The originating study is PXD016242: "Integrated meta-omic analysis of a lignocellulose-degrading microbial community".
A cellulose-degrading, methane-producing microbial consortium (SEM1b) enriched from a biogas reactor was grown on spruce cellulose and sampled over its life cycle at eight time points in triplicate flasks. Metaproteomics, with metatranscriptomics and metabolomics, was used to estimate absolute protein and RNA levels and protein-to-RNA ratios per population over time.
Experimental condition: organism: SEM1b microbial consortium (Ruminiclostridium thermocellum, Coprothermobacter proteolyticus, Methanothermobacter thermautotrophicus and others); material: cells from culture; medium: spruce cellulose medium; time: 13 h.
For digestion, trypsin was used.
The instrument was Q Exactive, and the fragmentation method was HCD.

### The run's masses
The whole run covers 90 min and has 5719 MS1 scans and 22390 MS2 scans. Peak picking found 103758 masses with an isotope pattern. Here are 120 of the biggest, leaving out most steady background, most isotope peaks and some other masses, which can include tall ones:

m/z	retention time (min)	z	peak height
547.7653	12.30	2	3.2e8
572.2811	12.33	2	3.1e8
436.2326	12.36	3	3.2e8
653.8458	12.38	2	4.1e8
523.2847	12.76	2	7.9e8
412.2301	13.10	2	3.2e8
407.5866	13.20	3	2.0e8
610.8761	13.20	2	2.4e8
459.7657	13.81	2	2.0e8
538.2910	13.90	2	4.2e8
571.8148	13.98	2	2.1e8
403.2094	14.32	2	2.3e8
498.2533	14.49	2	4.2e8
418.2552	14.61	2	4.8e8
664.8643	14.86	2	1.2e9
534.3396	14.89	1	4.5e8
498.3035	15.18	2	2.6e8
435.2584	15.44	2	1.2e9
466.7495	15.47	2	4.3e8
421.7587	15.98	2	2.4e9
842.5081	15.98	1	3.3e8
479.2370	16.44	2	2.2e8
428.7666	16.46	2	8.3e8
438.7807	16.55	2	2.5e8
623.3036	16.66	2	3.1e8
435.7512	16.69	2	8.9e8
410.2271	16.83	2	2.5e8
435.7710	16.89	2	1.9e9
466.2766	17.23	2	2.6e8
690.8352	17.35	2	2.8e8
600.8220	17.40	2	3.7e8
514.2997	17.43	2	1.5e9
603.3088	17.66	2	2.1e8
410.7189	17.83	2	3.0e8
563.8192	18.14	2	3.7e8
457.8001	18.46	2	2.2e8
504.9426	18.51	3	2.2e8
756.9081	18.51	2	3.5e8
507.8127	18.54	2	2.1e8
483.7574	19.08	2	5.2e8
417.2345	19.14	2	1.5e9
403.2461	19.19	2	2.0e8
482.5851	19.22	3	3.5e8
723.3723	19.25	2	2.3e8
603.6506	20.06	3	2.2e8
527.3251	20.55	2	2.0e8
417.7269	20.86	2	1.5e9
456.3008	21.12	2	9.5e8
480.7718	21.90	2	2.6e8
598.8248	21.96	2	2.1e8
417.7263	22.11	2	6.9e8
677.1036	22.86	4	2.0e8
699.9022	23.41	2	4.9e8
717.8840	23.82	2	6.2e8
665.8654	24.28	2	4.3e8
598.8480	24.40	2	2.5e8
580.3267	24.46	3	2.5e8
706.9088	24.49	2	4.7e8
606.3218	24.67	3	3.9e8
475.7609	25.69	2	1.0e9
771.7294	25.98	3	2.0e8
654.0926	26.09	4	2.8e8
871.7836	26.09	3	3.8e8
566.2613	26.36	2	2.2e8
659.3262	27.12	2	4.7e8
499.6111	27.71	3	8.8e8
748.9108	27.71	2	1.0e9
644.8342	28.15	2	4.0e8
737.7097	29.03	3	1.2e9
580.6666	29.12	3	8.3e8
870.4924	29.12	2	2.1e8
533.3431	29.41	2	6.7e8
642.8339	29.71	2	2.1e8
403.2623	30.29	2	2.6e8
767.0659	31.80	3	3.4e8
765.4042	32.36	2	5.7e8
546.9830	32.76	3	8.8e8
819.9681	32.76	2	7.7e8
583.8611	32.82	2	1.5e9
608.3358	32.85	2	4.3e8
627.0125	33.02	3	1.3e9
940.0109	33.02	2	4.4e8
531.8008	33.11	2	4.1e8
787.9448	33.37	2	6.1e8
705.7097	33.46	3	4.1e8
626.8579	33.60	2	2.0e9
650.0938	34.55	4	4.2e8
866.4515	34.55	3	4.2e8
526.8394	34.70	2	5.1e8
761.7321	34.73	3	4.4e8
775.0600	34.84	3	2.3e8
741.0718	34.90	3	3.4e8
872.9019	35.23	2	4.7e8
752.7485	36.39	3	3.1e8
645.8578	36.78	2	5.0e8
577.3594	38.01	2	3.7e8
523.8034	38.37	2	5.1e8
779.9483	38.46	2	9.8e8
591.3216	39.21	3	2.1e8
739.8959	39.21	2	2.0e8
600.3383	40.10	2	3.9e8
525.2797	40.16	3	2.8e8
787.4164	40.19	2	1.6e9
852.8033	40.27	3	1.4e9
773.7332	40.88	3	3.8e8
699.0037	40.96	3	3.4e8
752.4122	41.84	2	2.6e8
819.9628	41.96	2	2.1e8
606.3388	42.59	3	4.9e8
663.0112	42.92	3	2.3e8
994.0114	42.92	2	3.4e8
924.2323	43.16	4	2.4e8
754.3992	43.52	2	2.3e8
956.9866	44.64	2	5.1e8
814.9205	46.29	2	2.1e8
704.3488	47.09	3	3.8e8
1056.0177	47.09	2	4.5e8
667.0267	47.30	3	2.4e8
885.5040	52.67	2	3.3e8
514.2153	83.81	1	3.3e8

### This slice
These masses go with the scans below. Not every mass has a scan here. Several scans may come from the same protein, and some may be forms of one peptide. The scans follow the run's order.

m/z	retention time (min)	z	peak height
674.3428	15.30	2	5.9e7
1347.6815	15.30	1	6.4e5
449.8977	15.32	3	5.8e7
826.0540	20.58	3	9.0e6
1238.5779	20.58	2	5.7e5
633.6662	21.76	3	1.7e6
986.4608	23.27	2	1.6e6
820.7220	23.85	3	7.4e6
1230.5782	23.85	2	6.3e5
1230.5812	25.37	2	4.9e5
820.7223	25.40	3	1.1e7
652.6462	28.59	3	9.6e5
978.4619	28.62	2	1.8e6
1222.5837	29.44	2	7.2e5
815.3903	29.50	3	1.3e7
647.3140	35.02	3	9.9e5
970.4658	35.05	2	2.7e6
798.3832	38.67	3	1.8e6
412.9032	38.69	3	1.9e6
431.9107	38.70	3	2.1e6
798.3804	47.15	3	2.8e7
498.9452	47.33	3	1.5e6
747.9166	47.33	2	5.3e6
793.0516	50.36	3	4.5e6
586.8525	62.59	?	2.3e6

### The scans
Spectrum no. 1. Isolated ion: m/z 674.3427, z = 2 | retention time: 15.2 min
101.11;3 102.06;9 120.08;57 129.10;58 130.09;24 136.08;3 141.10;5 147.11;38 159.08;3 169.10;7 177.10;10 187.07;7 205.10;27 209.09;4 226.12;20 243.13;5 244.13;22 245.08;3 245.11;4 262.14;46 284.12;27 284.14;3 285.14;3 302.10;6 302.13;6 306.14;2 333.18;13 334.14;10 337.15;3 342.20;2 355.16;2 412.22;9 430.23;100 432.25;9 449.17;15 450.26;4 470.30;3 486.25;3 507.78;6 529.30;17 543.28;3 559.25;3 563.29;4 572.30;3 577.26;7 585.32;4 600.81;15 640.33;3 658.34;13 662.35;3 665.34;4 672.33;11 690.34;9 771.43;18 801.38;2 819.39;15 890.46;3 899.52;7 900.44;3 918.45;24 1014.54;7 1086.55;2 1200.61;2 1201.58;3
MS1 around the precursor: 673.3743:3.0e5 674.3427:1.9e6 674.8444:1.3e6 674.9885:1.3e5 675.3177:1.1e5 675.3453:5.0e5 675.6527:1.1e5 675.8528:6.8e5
Ranked matches: {"FGEDKLEVPADK": 0.99}
Source protein: Maltodextrin import ATP-binding protein MsmX (msmX, L7VTH6, Thermoclostridium stercorarium)
Matched peaks: 101.11 is immonium K; 102.06 is immonium E; 120.08 is immonium F; 129.10 is y1-H2O+; 130.09 is y1-NH3+; 141.10 is internal PA-CO; 147.11 is y1+; 159.08 is internal GE-CO; 169.10 is internal PA; 177.10 is a2+; 187.07 is internal GE; 205.10 is b2+; 243.13 is internal LE; 244.13 is y2-H2O+; 245.08 is internal ED; 245.11 is y2-NH3+; 262.14 is y2+; 284.12 is internal PAD; 302.10 is internal GED; 306.14 is a3+; 333.18 is y3+; 334.14 is b3+; 342.20 is internal LEV; 412.22 is y4-H2O+; 430.23 is y4+; 449.17 is b4+; 450.26 is y8++; 470.30 is internal KLEV; 486.25 is internal EDKL; 507.78 is y9++; 529.30 is y5+; 559.25 is b5-H2O+; 563.29 is y10-H2O++; 572.30 is y10++; 577.26 is b5+; 600.81 is y11++; 640.33 is y6-H2O+; 658.34 is y6+; 662.35 is a6+; 665.34 is precursor-H2O++; 672.33 is b6-H2O+; 690.34 is b6+; 771.43 is y7+; 801.38 is b7-H2O+; 819.39 is b7+; 890.46 is a8+; 899.52 is y8+; 900.44 is b8-H2O+; 918.45 is b8+; 1014.54 is y9+; 1086.55 is b10+; 1200.61 is y11+

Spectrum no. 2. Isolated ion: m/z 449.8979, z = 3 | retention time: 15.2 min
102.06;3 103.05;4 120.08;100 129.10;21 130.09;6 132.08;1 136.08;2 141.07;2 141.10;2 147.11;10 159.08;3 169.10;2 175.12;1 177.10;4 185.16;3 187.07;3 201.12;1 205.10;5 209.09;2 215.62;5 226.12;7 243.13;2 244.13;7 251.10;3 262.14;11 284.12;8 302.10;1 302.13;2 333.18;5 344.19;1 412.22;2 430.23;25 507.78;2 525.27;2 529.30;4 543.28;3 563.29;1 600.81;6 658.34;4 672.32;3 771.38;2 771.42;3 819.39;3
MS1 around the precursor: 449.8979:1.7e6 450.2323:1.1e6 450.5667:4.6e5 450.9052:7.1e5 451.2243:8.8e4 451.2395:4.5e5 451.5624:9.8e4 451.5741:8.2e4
The same neutral mass as scan 1, in a different charge state and at about the same time. Shared peaks include scan 1's y2+, y3+, y4+, y5+, y6+, y7+, y9++ and y11++.
Ranked matches: {"FGEDKLEVPADK": 0.99}
Source protein: Maltodextrin import ATP-binding protein MsmX (msmX, L7VTH6, Thermoclostridium stercorarium)
Matched peaks: 102.06 is immonium E; 120.08 is immonium F; 129.10 is y1-H2O+; 130.09 is y1-NH3+; 141.10 is internal PA-CO; 147.11 is y1+; 159.08 is internal GE-CO; 169.10 is internal PA; 177.10 is a2+; 187.07 is internal GE; 205.10 is b2+; 215.62 is y4++; 243.13 is internal LE; 244.13 is y2-H2O+; 262.14 is y2+; 284.12 is internal PAD; 302.10 is internal GED; 333.18 is y3+; 412.22 is y4-H2O+; 430.23 is y4+; 507.78 is y9++; 529.30 is y5+; 563.29 is y10-H2O++; 600.81 is y11++; 658.34 is y6+; 771.42 is y7+; 819.39 is b7+

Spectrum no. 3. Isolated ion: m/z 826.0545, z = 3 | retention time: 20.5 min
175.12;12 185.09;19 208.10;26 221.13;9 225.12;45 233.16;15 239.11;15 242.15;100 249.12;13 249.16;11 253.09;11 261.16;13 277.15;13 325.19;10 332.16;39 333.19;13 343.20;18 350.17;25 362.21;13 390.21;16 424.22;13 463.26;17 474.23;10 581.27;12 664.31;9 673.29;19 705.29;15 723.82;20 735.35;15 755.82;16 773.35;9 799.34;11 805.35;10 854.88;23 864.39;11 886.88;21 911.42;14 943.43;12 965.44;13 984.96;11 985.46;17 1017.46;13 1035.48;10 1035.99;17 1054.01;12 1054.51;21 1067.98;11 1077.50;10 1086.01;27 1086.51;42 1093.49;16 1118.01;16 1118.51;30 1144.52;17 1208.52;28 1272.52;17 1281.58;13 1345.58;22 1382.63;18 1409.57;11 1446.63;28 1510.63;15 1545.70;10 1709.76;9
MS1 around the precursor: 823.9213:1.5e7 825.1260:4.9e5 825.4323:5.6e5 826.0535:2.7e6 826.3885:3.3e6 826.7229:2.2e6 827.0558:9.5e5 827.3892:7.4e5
Ranked matches: {"LQTTFIYVTHDQTEAM[+15.9949]TM[+15.9949]GTR": 0.99}
Source protein: Maltodextrin import ATP-binding protein MsmX (msmX, L7VTH6, Thermoclostridium stercorarium)
Matched peaks: 175.12 is y1+; 225.12 is b2-NH3+; 242.15 is b2+; 325.19 is b3-H2O+; 332.16 is internal TTF-H2O; 333.19 is y3+; 343.20 is b3+; 350.17 is internal TTF; 362.21 is internal TFI; 424.22 is internal FIY; 463.26 is internal TTFI; 581.27 is y5+; 664.31 is y6-CH4SO+; 673.29 is y12-CH4SO++; 705.29 is y12++; 723.82 is y13-CH4SO++; 735.35 is y7-CH4SO+; 755.82 is y13++; 773.35 is y14-CH4SO++; 799.34 is y7+; 805.35 is y14++; 854.88 is y15-CH4SO++; 864.39 is y8-CH4SO+; 886.88 is y15++; 911.42 is y16-CH4SO++; 943.43 is y16++; 965.44 is y9-CH4SO+; 1086.01 is y19-CH4SO++; 1086.51 is y19-CH4SO++ M+1; 1093.49 is y10-CH4SO+; 1118.01 is y19++; 1118.51 is y19++ M+1; 1208.52 is y11-CH4SO+; 1272.52 is y11+; 1345.58 is y12-CH4SO+; 1409.57 is y12+; 1446.63 is y13-CH4SO+; 1510.63 is y13+; 1545.70 is y14-CH4SO+

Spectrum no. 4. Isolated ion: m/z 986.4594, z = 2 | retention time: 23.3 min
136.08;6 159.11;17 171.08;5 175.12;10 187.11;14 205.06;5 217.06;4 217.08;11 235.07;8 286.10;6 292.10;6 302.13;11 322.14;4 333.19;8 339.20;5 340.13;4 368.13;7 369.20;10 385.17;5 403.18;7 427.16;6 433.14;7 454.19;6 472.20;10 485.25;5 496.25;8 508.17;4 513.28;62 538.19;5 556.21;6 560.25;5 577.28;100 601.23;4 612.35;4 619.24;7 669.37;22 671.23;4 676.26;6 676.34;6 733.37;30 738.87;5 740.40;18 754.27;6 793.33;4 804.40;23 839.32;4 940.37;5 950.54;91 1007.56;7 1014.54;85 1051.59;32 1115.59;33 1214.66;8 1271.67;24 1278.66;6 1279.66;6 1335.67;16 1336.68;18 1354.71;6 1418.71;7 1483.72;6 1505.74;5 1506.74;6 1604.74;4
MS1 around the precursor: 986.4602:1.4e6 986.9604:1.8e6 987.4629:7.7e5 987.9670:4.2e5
Ranked matches: {"SVDTSM[+15.9949]GYTPLAGVPM[+15.9949]GTR": 0.99}
Source protein: Acetate kinase (ackA, L7VPA4, Thermoclostridium stercorarium)
Matched peaks: 136.08 is immonium Y; 159.11 is a2+; 175.12 is y1+; 187.11 is b2+; 205.06 is internal M[+15.9949]G; 217.06 is internal SM[+15.9949]-H2O; 217.08 is internal DT; 235.07 is internal SM[+15.9949]; 292.10 is internal SM[+15.9949]G; 302.13 is b3+; 322.14 is internal GYT; 333.19 is y3+; 339.20 is internal PLAG; 368.13 is internal M[+15.9949]GY; 385.17 is b4-H2O+; 403.18 is b4+; 472.20 is b5-H2O+; 513.28 is y5-CH4SO+; 560.25 is y5-NH3+; 577.28 is y5+; 612.35 is y6-CH4SO+; 619.24 is b6-H2O+; 669.37 is y7-CH4SO+; 676.26 is b7-H2O+; 676.34 is y6+; 733.37 is y7+; 740.40 is y8-CH4SO+; 793.33 is b8-CH4SO+; 804.40 is y8+; 839.32 is b8-H2O+; 940.37 is b9-H2O+; 950.54 is y10-CH4SO+; 1014.54 is y10+; 1051.59 is y11-CH4SO+; 1115.59 is y11+; 1214.66 is y12-CH4SO+; 1271.67 is y13-CH4SO+; 1278.66 is y12+; 1279.66 is y12+ M+1; 1335.67 is y13+; 1336.68 is y13+ M+1; 1418.71 is y14-CH4SO+; 1505.74 is y15-CH4SO+; 1506.74 is y15-CH4SO+ M+1

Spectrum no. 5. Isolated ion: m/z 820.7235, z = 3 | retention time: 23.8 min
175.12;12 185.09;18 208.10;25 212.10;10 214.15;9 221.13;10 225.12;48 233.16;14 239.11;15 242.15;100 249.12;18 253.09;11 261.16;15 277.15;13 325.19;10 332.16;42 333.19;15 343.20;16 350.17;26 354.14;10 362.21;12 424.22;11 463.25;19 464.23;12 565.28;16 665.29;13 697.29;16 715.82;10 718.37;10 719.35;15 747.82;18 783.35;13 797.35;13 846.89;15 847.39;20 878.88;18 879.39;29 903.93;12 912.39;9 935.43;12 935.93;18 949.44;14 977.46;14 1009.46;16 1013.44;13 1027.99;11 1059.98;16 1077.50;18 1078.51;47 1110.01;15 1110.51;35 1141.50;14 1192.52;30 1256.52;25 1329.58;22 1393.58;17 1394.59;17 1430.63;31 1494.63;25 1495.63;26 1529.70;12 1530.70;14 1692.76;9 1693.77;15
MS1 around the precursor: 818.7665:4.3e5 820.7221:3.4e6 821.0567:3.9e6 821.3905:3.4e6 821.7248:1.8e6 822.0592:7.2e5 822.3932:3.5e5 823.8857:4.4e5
Relative to scan 3, the neutral mass is about 15.99 Da lighter. Recurring here: scan 3's b2+, b3+, y1+ and y3+. Shifted by that mass, divided by the ion's charge: that scan's y5+ to 565.28, y7+ to 783.35, y11+ to 1256.52, y12+ to 1393.58, y12++ to 697.29.
Ranked matches: {"LQTTFIYVTHDQTEAM[+15.9949]TMGTR": 0.99}
Source protein: Maltodextrin import ATP-binding protein MsmX (msmX, L7VTH6, Thermoclostridium stercorarium)
Matched peaks: 175.12 is y1+; 214.15 is a2+; 225.12 is b2-NH3+; 242.15 is b2+; 325.19 is b3-H2O+; 332.16 is internal TTF-H2O; 333.19 is y3+; 343.20 is b3+; 350.17 is internal TTF; 354.14 is internal THD; 362.21 is internal TFI; 424.22 is internal FIY; 463.25 is internal TTFI; 464.23 is y4+; 565.28 is y5+; 665.29 is y12-CH4SO++; 697.29 is y12++; 715.82 is y13-CH4SO++; 719.35 is y7-CH4SO+; 747.82 is y13++; 783.35 is y7+; 797.35 is y14++; 846.89 is y15-CH4SO++; 847.39 is y15-CH4SO++ M+1; 878.88 is y15++; 879.39 is y15++ M+1; 912.39 is y8+; 935.43 is y16++; 935.93 is y16++ M+1; 949.44 is y9-CH4SO+; 1013.44 is y9+; 1077.50 is y10-CH4SO+; 1110.01 is y19++; 1110.51 is y19++ M+1; 1141.50 is y10+; 1192.52 is y11-CH4SO+; 1256.52 is y11+; 1329.58 is y12-CH4SO+; 1393.58 is y12+; 1394.59 is y12+ M+1; 1430.63 is y13-CH4SO+; 1494.63 is y13+; 1495.63 is y13+ M+1; 1529.70 is y14-CH4SO+; 1530.70 is y14-CH4SO+ M+1; 1692.76 is y15-CH4SO+; 1693.77 is y15-CH4SO+ M+1

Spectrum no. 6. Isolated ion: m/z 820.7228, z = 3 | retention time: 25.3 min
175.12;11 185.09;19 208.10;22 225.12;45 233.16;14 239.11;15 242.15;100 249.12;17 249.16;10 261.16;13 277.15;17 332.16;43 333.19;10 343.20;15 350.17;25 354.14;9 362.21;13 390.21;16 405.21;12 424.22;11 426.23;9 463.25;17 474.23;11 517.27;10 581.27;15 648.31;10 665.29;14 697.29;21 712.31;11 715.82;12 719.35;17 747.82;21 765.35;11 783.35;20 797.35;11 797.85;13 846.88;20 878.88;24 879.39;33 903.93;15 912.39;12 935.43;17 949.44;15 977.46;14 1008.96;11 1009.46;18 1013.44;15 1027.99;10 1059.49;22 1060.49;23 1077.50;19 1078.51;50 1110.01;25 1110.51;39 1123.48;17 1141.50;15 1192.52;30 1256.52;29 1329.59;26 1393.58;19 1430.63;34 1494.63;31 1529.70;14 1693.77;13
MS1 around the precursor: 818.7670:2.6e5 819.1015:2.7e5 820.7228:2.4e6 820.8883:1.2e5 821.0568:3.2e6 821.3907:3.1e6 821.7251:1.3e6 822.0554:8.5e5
The same precursor as scan 5, but 2 min later. A modification may sit on another residue here, which would move the fragments between the two sites. Recurring here: scan 5's y12+, y12++, y13+, y13++, y14++, y15++, y16++ and y19++.
Ranked matches: {"LQTTFIYVTHDQTEAMTM[+15.9949]GTR": 0.95}
Source protein: Maltodextrin import ATP-binding protein MsmX (msmX, L7VTH6, Thermoclostridium stercorarium)
Matched peaks: 175.12 is y1+; 225.12 is b2-NH3+; 233.16 is internal FI-CO; 239.11 is internal TH; 242.15 is b2+; 249.12 is internal TF; 249.16 is internal IY-CO; 261.16 is internal FI; 277.15 is internal IY; 332.16 is internal TTF-H2O; 333.19 is y3+; 343.20 is b3+; 350.17 is internal TTF; 354.14 is internal THD; 362.21 is internal TFI; 424.22 is internal FIY; 426.23 is b4-H2O+; 463.25 is internal TTFI; 517.27 is y5-CH4SO+; 581.27 is y5+; 648.31 is y6-CH4SO+; 665.29 is y12-CH4SO++; 697.29 is y12++; 712.31 is y6+; 715.82 is y13-CH4SO++; 719.35 is y7-CH4SO+; 747.82 is y13++; 765.35 is y14-CH4SO++; 783.35 is y7+; 797.35 is y14++; 797.85 is y14++ M+1; 846.88 is y15-CH4SO++; 878.88 is y15++; 879.39 is y15++ M+1; 912.39 is y8+; 935.43 is y16++; 949.44 is y9-CH4SO+; 1008.96 is y17++; 1009.46 is y17++ M+1; 1013.44 is y9+; 1059.49 is y18++; 1077.50 is y10-CH4SO+; 1110.01 is y19++; 1110.51 is y19++ M+1; 1123.48 is y10-H2O+; 1141.50 is y10+; 1192.52 is y11-CH4SO+; 1256.52 is y11+; 1329.59 is y12-CH4SO+; 1393.58 is y12+; 1430.63 is y13-CH4SO+; 1494.63 is y13+; 1529.70 is y14-CH4SO+

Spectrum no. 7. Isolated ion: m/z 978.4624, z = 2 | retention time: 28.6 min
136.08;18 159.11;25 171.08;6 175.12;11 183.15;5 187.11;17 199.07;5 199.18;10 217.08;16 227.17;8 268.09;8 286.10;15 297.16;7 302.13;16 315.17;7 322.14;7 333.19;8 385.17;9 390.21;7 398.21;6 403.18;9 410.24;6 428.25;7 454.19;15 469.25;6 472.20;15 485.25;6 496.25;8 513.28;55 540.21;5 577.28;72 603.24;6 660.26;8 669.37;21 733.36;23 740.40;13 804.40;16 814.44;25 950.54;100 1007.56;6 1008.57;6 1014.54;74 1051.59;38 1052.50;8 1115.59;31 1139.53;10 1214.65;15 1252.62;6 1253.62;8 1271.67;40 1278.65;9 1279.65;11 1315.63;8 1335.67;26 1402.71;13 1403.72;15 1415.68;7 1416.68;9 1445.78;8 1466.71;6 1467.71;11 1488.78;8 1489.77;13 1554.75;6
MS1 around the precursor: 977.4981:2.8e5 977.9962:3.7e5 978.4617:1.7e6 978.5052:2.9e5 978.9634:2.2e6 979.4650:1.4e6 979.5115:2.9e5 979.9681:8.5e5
Relative to scan 4, this peptide measures about 15.99 Da lighter. Recurring here: scan 4's y3+, y5+, y7+, y8+, y10+, y11+, y12+ and y13+.
Ranked matches: {"SVDTSMGYTPLAGVPM[+15.9949]GTR": 0.99}
Source protein: Acetate kinase (ackA, L7VPA4, Thermoclostridium stercorarium)
Matched peaks: 136.08 is immonium Y; 159.11 is a2+; 175.12 is y1+; 187.11 is b2+; 302.13 is b3+; 322.14 is internal GYT; 333.19 is y3+; 385.17 is b4-H2O+; 403.18 is b4+; 472.20 is b5-H2O+; 513.28 is y5-CH4SO+; 577.28 is y5+; 603.24 is b6-H2O+; 660.26 is b7-H2O+; 669.37 is y7-CH4SO+; 733.36 is y7+; 740.40 is y8-CH4SO+; 804.40 is y8+; 950.54 is y10-CH4SO+; 1014.54 is y10+; 1051.59 is y11-CH4SO+; 1115.59 is y11+; 1214.65 is y12-CH4SO+; 1271.67 is y13-CH4SO+; 1278.65 is y12+; 1279.65 is y12+ M+1; 1335.67 is y13+; 1402.71 is y14-CH4SO+; 1403.72 is y14-CH4SO+ M+1; 1466.71 is y14+; 1467.71 is y14+ M+1

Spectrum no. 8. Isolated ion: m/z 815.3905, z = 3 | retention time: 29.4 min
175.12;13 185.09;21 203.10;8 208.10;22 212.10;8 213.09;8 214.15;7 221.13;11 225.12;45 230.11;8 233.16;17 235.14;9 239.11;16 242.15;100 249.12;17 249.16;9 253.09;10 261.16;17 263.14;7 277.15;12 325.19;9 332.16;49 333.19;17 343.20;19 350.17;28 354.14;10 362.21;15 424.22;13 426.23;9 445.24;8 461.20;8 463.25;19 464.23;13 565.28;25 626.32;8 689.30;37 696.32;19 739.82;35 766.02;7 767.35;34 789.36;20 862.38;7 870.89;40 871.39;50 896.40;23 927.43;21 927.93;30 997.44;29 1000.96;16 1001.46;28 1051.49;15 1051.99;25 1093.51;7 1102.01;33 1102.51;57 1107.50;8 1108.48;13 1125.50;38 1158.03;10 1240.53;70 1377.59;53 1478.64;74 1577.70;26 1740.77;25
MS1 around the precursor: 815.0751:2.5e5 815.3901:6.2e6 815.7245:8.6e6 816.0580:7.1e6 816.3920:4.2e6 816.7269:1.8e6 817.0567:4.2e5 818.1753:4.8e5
Compared with scan 6, the neutral mass is about 16.00 Da lighter. Shared peaks include scan 6's b2+, b3+, y1+ and y3+. Shifted by that mass: scan 6's y5+ to 565.28, y6+ to 696.32, y7+ to 767.35, y8+ to 896.40, y9+ to 997.44.
Ranked matches: {"LQTTFIYVTHDQTEAMTMGTR": 0.99}
Source protein: Maltodextrin import ATP-binding protein MsmX (msmX, L7VTH6, Thermoclostridium stercorarium)
Matched peaks: 175.12 is y1+; 185.09 is internal TT-H2O; 203.10 is internal TT; 212.10 is internal QT-H2O; 214.15 is a2+; 221.13 is internal TF-CO; 225.12 is b2-NH3+; 230.11 is internal QT; 233.16 is internal FI-CO; 235.14 is internal YV-CO; 239.11 is internal TH; 242.15 is b2+; 249.12 is internal TF; 249.16 is internal IY-CO; 253.09 is internal HD; 261.16 is internal FI; 263.14 is internal YV; 277.15 is internal IY; 325.19 is b3-H2O+; 332.16 is internal TTF-H2O; 333.19 is y3+; 343.20 is b3+; 350.17 is internal TTF; 354.14 is internal THD; 362.21 is internal TFI; 424.22 is internal FIY; 426.23 is b4-H2O+; 463.25 is internal TTFI; 464.23 is y4+; 565.28 is y5+; 689.30 is y12++; 696.32 is y6+; 739.82 is y13++; 767.35 is y7+; 789.36 is y14++; 862.38 is y15-NH3++; 870.89 is y15++; 871.39 is y15++ M+1; 896.40 is y8+; 927.43 is y16++; 927.93 is y16++ M+1; 997.44 is y9+; 1000.96 is y17++; 1001.46 is y17++ M+1; 1051.49 is y18++; 1051.99 is y18++ M+1; 1102.01 is y19++; 1102.51 is y19++ M+1; 1107.50 is y10-H2O+; 1108.48 is y10-NH3+; 1125.50 is y10+; 1240.53 is y11+; 1377.59 is y12+; 1478.64 is y13+; 1577.70 is y14+; 1740.77 is y15+

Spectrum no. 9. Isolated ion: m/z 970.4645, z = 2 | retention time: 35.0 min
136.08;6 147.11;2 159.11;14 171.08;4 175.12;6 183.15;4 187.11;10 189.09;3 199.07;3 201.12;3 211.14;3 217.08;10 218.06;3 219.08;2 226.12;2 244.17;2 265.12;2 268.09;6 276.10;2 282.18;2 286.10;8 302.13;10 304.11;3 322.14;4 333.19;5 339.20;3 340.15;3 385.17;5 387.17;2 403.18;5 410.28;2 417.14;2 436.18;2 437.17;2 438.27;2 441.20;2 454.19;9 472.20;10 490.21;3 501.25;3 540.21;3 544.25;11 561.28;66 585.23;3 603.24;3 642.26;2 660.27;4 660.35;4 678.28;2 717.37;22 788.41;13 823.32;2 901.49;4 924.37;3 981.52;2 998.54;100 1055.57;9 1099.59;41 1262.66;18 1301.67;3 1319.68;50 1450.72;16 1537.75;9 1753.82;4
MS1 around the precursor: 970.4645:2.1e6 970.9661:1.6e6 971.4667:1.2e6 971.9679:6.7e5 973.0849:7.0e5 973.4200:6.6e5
Against scan 7, this peptide measures about 16.00 Da lighter. Recurring here: scan 7's b2+, b3+, b4+, y1+ and y3+. Shifted by that mass: that scan's y5+ to 561.28, y7+ to 717.37, y8+ to 788.41, y10+ to 998.54, y11+ to 1099.59.
Ranked matches: {"SVDTSMGYTPLAGVPMGTR": 0.99}
Source protein: Acetate kinase (ackA, L7VPA4, Thermoclostridium stercorarium)
Matched peaks: 136.08 is immonium Y; 159.11 is a2+; 171.08 is internal TS-H2O; 175.12 is y1+; 183.15 is internal PL-CO; 187.11 is b2+; 189.09 is internal TS; 199.07 is internal DT-H2O; 211.14 is internal PL; 217.08 is internal DT; 219.08 is internal SM; 265.12 is internal YT; 276.10 is internal SMG; 282.18 is internal PLA; 286.10 is internal DTS-H2O; 302.13 is b3+; 304.11 is internal DTS; 322.14 is internal GYT; 333.19 is y3+; 339.20 is internal PLAG; 385.17 is b4-H2O+; 387.17 is internal PMGT; 403.18 is b4+; 438.27 is internal PLAGV; 472.20 is b5-H2O+; 490.21 is b5+; 544.25 is y5-NH3+; 561.28 is y5+; 603.24 is b6-H2O+; 660.27 is b7-H2O+; 660.35 is y6+; 678.28 is b7+; 717.37 is y7+; 788.41 is y8+; 823.32 is b8-H2O+; 901.49 is y9+; 924.37 is b9-H2O+; 981.52 is y10-NH3+; 998.54 is y10+; 1099.59 is y11+; 1262.66 is y12+; 1301.67 is y13-H2O+; 1319.68 is y13+; 1450.72 is y14+; 1537.75 is y15+; 1753.82 is y17+

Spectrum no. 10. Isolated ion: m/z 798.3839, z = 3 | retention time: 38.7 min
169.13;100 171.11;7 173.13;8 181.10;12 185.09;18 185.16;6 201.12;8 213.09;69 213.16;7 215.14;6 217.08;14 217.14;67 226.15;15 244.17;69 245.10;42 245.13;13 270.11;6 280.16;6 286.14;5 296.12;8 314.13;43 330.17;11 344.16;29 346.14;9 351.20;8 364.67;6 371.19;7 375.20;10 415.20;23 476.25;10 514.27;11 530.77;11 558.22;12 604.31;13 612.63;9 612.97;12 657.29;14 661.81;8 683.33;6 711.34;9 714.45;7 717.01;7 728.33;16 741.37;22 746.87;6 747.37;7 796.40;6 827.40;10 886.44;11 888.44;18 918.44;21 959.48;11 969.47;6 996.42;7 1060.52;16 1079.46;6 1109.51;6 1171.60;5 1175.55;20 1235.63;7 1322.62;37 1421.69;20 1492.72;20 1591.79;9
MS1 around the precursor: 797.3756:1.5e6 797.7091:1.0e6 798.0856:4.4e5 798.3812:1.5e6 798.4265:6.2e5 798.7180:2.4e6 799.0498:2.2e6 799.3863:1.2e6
Ranked matches: {"LMPN[+0.9840]TPM[+15.9949]VAVFDTAFHQTMPK": 0.80, "LMPNTPM[+15.9949]VAVFDTAFHQTMPK at M+1": 0.05}
Source protein: Acetate kinase (ackA, L7VPA4, Thermoclostridium stercorarium)
Matched peaks for the first candidate: 171.11 is internal VA; 185.09 is internal PN[+0.9840]-CO; 213.09 is internal PN[+0.9840]; 217.08 is internal N[+0.9840]T; 217.14 is a2+; 226.15 is y2-H2O+; 244.17 is y2+; 245.10 is internal PM[+15.9949]; 245.13 is b2+; 296.12 is internal PN[+0.9840]T-H2O; 314.13 is internal PN[+0.9840]T; 344.16 is internal PM[+15.9949]V; 346.14 is internal TPM[+15.9949]; 371.19 is y6++; 375.20 is y3+; 415.20 is internal PM[+15.9949]VA; 476.25 is y4+; 514.27 is internal PM[+15.9949]VAV; 530.77 is y9++; 558.22 is internal PN[+0.9840]TPM[+15.9949]; 604.31 is y5+; 657.29 is internal PN[+0.9840]TPM[+15.9949]V; 661.81 is y11++; 711.34 is y12++; 717.01 is y19+++; 741.37 is y6+; 746.87 is y13++; 747.37 is y13++ M+1; 796.40 is y14++; 886.44 is y16-CH4SO++; 888.44 is y7+; 918.44 is y16++; 959.48 is y8+; 1060.52 is y9+; 1175.55 is y10+; 1322.62 is y11+; 1421.69 is y12+; 1492.72 is y13+; 1591.79 is y14+

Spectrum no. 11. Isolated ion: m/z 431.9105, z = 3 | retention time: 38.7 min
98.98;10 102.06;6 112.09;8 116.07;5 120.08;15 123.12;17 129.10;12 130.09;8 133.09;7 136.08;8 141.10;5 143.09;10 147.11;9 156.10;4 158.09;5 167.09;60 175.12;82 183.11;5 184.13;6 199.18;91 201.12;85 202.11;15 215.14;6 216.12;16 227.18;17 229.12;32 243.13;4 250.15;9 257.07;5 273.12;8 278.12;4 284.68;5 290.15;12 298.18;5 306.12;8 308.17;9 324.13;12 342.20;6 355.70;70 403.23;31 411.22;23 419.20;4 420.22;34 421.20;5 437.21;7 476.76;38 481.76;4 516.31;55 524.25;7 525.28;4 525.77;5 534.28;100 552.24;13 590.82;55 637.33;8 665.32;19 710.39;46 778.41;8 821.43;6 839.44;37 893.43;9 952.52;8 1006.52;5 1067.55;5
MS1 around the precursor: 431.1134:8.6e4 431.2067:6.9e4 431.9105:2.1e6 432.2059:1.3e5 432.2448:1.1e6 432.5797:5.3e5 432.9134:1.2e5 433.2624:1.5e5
Ranked matches: {"ILDIEH[+57.0215]LLDR": 0.90}
Source protein: Maltodextrin import ATP-binding protein MsmX (msmX, L7VTH6, Thermoclostridium stercorarium)
Matched peaks: 102.06 is immonium E; 112.09 is immonium R-NH3; 158.09 is y1-NH3+; 175.12 is y1+; 199.18 is a2+; 201.12 is internal LD-CO; 215.14 is internal IE-CO; 227.18 is b2+; 229.12 is internal LD; 243.13 is internal IE; 273.12 is y2-NH3+; 290.15 is y2+; 306.12 is internal EH[+57.0215]-H2O; 308.17 is internal H[+57.0215]L; 324.13 is internal EH[+57.0215]; 342.20 is b3+; 355.70 is y5++; 403.23 is y3+; 411.22 is y6-H2O++; 419.20 is internal IEH[+57.0215]-H2O; 420.22 is y6++; 437.21 is internal IEH[+57.0215]; 476.76 is y7++; 516.31 is y4+; 525.28 is y8-H2O++; 525.77 is y8-NH3++; 534.28 is y8++; 552.24 is internal DIEH[+57.0215]; 590.82 is y9++; 710.39 is y5+; 778.41 is b6+; 821.43 is y6-H2O+; 839.44 is y6+; 952.52 is y7+; 1067.55 is y8+

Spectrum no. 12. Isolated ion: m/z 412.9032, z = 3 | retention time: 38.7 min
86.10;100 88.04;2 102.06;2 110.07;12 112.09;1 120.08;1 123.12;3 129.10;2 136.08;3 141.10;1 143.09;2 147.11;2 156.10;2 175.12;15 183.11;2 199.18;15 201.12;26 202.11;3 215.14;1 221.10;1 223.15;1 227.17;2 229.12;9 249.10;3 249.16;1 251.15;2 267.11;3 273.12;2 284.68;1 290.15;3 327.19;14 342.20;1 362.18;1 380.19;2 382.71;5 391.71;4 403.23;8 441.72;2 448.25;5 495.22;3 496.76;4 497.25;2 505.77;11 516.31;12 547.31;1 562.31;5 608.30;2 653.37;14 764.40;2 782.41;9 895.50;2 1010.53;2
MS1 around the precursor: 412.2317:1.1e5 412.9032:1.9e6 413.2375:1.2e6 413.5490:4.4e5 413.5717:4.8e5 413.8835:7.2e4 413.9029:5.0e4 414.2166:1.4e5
Relative to scan 11, this peptide measures about 57.02 Da lighter. The peaks in common include scan 11's b2+, b3+, y1+, y2+, y3+ and y4+. Moved by the same mass, divided by the ion's charge: scan 11's y5+ to 653.37, y5++ to 327.19, y6+ to 782.41, y6++ to 391.71, y7+ to 895.50.
Ranked matches: {"ILDIEHLLDR": 0.99}
Source protein: Maltodextrin import ATP-binding protein MsmX (msmX, L7VTH6, Thermoclostridium stercorarium)
Matched peaks: 86.10 is immonium L/I; 88.04 is immonium D; 102.06 is immonium E; 110.07 is immonium H; 112.09 is immonium R-NH3; 175.12 is y1+; 199.18 is a2+; 201.12 is internal LD-CO; 223.15 is internal HL-CO; 227.17 is b2+; 229.12 is internal LD; 249.10 is internal EH-H2O; 251.15 is internal HL; 267.11 is internal EH; 273.12 is y2-NH3+; 290.15 is y2+; 327.19 is y5++; 342.20 is b3+; 362.18 is internal IEH-H2O; 380.19 is internal IEH; 382.71 is y6-H2O++; 391.71 is y6++; 403.23 is y3+; 448.25 is y7++; 495.22 is internal DIEH; 496.76 is y8-H2O++; 497.25 is y8-NH3++; 505.77 is y8++; 516.31 is y4+; 562.31 is y9++; 653.37 is y5+; 764.40 is y6-H2O+; 782.41 is y6+; 895.50 is y7+; 1010.53 is y8+

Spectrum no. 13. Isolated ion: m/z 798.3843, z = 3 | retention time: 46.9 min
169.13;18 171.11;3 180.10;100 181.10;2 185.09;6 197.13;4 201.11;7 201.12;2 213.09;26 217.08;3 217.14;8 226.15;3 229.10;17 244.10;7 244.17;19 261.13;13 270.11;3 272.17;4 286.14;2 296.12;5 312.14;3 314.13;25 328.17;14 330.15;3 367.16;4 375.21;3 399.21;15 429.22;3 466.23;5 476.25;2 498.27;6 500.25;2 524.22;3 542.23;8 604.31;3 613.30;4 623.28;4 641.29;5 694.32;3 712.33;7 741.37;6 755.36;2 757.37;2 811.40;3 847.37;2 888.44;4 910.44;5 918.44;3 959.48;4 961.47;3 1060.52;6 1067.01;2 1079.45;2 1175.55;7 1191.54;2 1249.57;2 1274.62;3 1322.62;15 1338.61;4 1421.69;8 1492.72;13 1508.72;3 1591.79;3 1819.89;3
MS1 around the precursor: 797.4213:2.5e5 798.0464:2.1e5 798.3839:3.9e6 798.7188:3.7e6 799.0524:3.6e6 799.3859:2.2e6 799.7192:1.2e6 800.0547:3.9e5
Ranked matches: {"LM[+15.9949]PN[+0.9840]TPMVAVFDTAFHQTMPK": 0.90}
Source protein: Acetate kinase (ackA, L7VPA4, Thermoclostridium stercorarium)
Matched peaks: 197.13 is b2-CH4SO+; 226.15 is y2-H2O+; 244.17 is y2+; 261.13 is b2+; 296.12 is internal PN[+0.9840]T-H2O; 312.14 is internal TPM-H2O; 314.13 is internal PN[+0.9840]T; 328.17 is internal PMV; 330.15 is internal TPM; 375.21 is y3+; 399.21 is internal PMVA; 429.22 is internal TPMV; 476.25 is y4+; 498.27 is internal PMVAV; 542.23 is internal PN[+0.9840]TPM; 604.31 is y5+; 641.29 is internal PN[+0.9840]TPMV; 741.37 is y6+; 888.44 is y7+; 910.44 is y16++; 959.48 is y8+; 1060.52 is y9+; 1067.01 is y19++; 1175.55 is y10+; 1322.62 is y11+; 1421.69 is y12+; 1492.72 is y13+; 1591.79 is y14+; 1819.89 is y16+

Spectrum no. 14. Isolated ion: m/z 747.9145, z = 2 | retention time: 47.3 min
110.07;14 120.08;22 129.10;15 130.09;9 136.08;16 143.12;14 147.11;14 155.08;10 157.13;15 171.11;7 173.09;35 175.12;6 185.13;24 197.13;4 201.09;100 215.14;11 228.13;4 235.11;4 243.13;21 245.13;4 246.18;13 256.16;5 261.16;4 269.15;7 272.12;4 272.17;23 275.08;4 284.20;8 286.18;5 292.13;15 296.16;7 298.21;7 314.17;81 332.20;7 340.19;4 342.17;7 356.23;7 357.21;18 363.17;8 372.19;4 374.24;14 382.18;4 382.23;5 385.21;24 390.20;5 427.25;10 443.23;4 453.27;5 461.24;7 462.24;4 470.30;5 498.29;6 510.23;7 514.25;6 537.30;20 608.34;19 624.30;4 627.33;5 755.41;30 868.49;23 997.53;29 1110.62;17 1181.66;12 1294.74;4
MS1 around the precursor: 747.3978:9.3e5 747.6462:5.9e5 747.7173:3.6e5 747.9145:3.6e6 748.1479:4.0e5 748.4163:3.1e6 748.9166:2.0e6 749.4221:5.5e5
Ranked matches: {"AELALEIFAYQVK": 0.99}
Source protein: Acetate kinase (ackA, L7VPA4, Thermoclostridium stercorarium)
Matched peaks: 120.08 is immonium F; 129.10 is y1-H2O+; 130.09 is y1-NH3+; 136.08 is immonium Y; 147.11 is y1+; 157.13 is internal LA-CO; 173.09 is a2+; 185.13 is internal LA; 201.09 is b2+; 215.14 is internal EL-CO; 228.13 is internal QV; 235.11 is internal AY; 243.13 is internal EL; 246.18 is y2+; 261.16 is internal IF; 286.18 is a3+; 292.13 is internal YQ; 296.16 is b3-H2O+; 298.21 is internal LAL; 314.17 is b3+; 332.20 is internal IFA; 356.23 is y3-H2O+; 357.21 is y3-NH3+; 363.17 is internal AYQ; 372.19 is internal EIF-H2O; 374.24 is y3+; 382.18 is internal FAY; 385.21 is b4+; 390.20 is internal EIF; 427.25 is internal ELAL; 461.24 is internal EIFA; 462.24 is internal AYQV; 470.30 is a5+; 498.29 is b5+; 510.23 is internal FAYQ; 537.30 is y4+; 608.34 is y5+; 627.33 is b6+; 755.41 is y6+; 868.49 is y7+; 997.53 is y8+; 1110.62 is y9+; 1181.66 is y10+; 1294.74 is y11+

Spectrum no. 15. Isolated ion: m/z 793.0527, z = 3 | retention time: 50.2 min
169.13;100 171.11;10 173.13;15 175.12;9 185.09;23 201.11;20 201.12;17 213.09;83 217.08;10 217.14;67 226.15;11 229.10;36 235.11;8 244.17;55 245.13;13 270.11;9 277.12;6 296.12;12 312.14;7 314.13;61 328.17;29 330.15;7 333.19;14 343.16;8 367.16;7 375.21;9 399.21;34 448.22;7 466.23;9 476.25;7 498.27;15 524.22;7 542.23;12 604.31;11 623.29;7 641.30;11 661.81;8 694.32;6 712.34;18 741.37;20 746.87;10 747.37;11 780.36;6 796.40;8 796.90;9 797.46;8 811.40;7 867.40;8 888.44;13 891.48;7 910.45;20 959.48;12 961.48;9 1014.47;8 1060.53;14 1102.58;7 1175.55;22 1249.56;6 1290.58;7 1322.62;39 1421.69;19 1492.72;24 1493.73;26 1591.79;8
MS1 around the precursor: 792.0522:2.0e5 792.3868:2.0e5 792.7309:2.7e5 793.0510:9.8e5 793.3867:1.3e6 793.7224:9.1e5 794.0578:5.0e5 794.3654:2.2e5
Relative to scan 13, this peptide measures about 15.99 Da lighter. The peaks in common include that scan's y8+, y9+, y10+, y11+, y12+, y13+, y14+ and y16++. Shifted by that mass: that scan's b2+ to 245.13.
Ranked matches: {"LMPN[+0.9840]TPMVAVFDTAFHQTMPK": 0.80, "LMPNTPMVAVFDTAFHQTMPK at M+1": 0.10}
Source protein: Acetate kinase (ackA, L7VPA4, Thermoclostridium stercorarium)
Matched peaks for the first candidate: 217.14 is a2+; 226.15 is y2-H2O+; 244.17 is y2+; 245.13 is b2+; 296.12 is internal PN[+0.9840]T-H2O; 312.14 is internal TPM-H2O; 314.13 is internal PN[+0.9840]T; 328.17 is internal PMV; 330.15 is internal TPM; 375.21 is y3+; 399.21 is internal PMVA; 476.25 is y4+; 498.27 is internal PMVAV; 542.23 is internal PN[+0.9840]TPM; 604.31 is y5+; 641.30 is internal PN[+0.9840]TPMV; 661.81 is y11++; 741.37 is y6+; 746.87 is y13++; 747.37 is y13++ M+1; 796.40 is y14++; 796.90 is y14++ M+1; 888.44 is y7+; 910.45 is y16++; 959.48 is y8+; 1060.53 is y9+; 1175.55 is y10+; 1322.62 is y11+; 1421.69 is y12+; 1492.72 is y13+; 1493.73 is y13+ M+1; 1591.79 is y14+

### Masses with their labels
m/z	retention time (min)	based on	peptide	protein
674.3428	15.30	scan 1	FGEDKLEVPADK	msmX
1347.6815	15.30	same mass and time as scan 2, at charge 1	FGEDKLEVPADK	msmX
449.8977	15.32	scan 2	FGEDKLEVPADK	msmX
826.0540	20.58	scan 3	LQTTFIYVTHDQTEAM[+15.9949]TM[+15.9949]GTR	msmX
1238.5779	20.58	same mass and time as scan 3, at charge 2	LQTTFIYVTHDQTEAM[+15.9949]TM[+15.9949]GTR	msmX
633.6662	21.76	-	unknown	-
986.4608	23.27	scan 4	SVDTSM[+15.9949]GYTPLAGVPM[+15.9949]GTR	ackA
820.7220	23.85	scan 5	LQTTFIYVTHDQTEAM[+15.9949]TMGTR	msmX
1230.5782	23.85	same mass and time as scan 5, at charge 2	LQTTFIYVTHDQTEAM[+15.9949]TMGTR	msmX
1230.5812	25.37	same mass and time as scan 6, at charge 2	LQTTFIYVTHDQTEAMTM[+15.9949]GTR	msmX
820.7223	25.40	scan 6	LQTTFIYVTHDQTEAMTM[+15.9949]GTR	msmX
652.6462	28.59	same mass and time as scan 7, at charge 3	SVDTSMGYTPLAGVPM[+15.9949]GTR	ackA
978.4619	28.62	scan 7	SVDTSMGYTPLAGVPM[+15.9949]GTR	ackA
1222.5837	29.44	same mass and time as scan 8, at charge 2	LQTTFIYVTHDQTEAMTMGTR	msmX
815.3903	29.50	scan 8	LQTTFIYVTHDQTEAMTMGTR	msmX
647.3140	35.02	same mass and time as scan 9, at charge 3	SVDTSMGYTPLAGVPMGTR	ackA
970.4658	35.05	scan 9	SVDTSMGYTPLAGVPMGTR	ackA
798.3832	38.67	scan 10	LMPN[+0.9840]TPM[+15.9949]VAVFDTAFHQTMPK (uncertain)	ackA
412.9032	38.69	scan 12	ILDIEHLLDR	msmX
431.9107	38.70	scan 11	ILDIEH[+57.0215]LLDR	msmX
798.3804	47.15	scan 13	LM[+15.9949]PN[+0.9840]TPMVAVFDTAFHQTMPK	ackA
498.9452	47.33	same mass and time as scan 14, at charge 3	AELALEIFAYQVK	ackA
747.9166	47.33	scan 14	AELALEIFAYQVK	ackA
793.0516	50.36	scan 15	LMPN[+0.9840]TPMVAVFDTAFHQTMPK (uncertain)	ackA
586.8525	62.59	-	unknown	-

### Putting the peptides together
- Scans 1, 2, 3, 5, 6, 8, 11 and 12: 3 peptides of Maltodextrin import ATP-binding protein MsmX (msmX, L7VTH6, Thermoclostridium stercorarium). These scans cover residues 121-130, 184-204 and 258-269 of its 370 residues.
- Scans 4, 7, 9, 10, 13, 14 and 15: 3 peptides of Acetate kinase (ackA, L7VPA4, Thermoclostridium stercorarium). These scans cover residues 136-156, 222-240 and 297-309 of its 398 residues.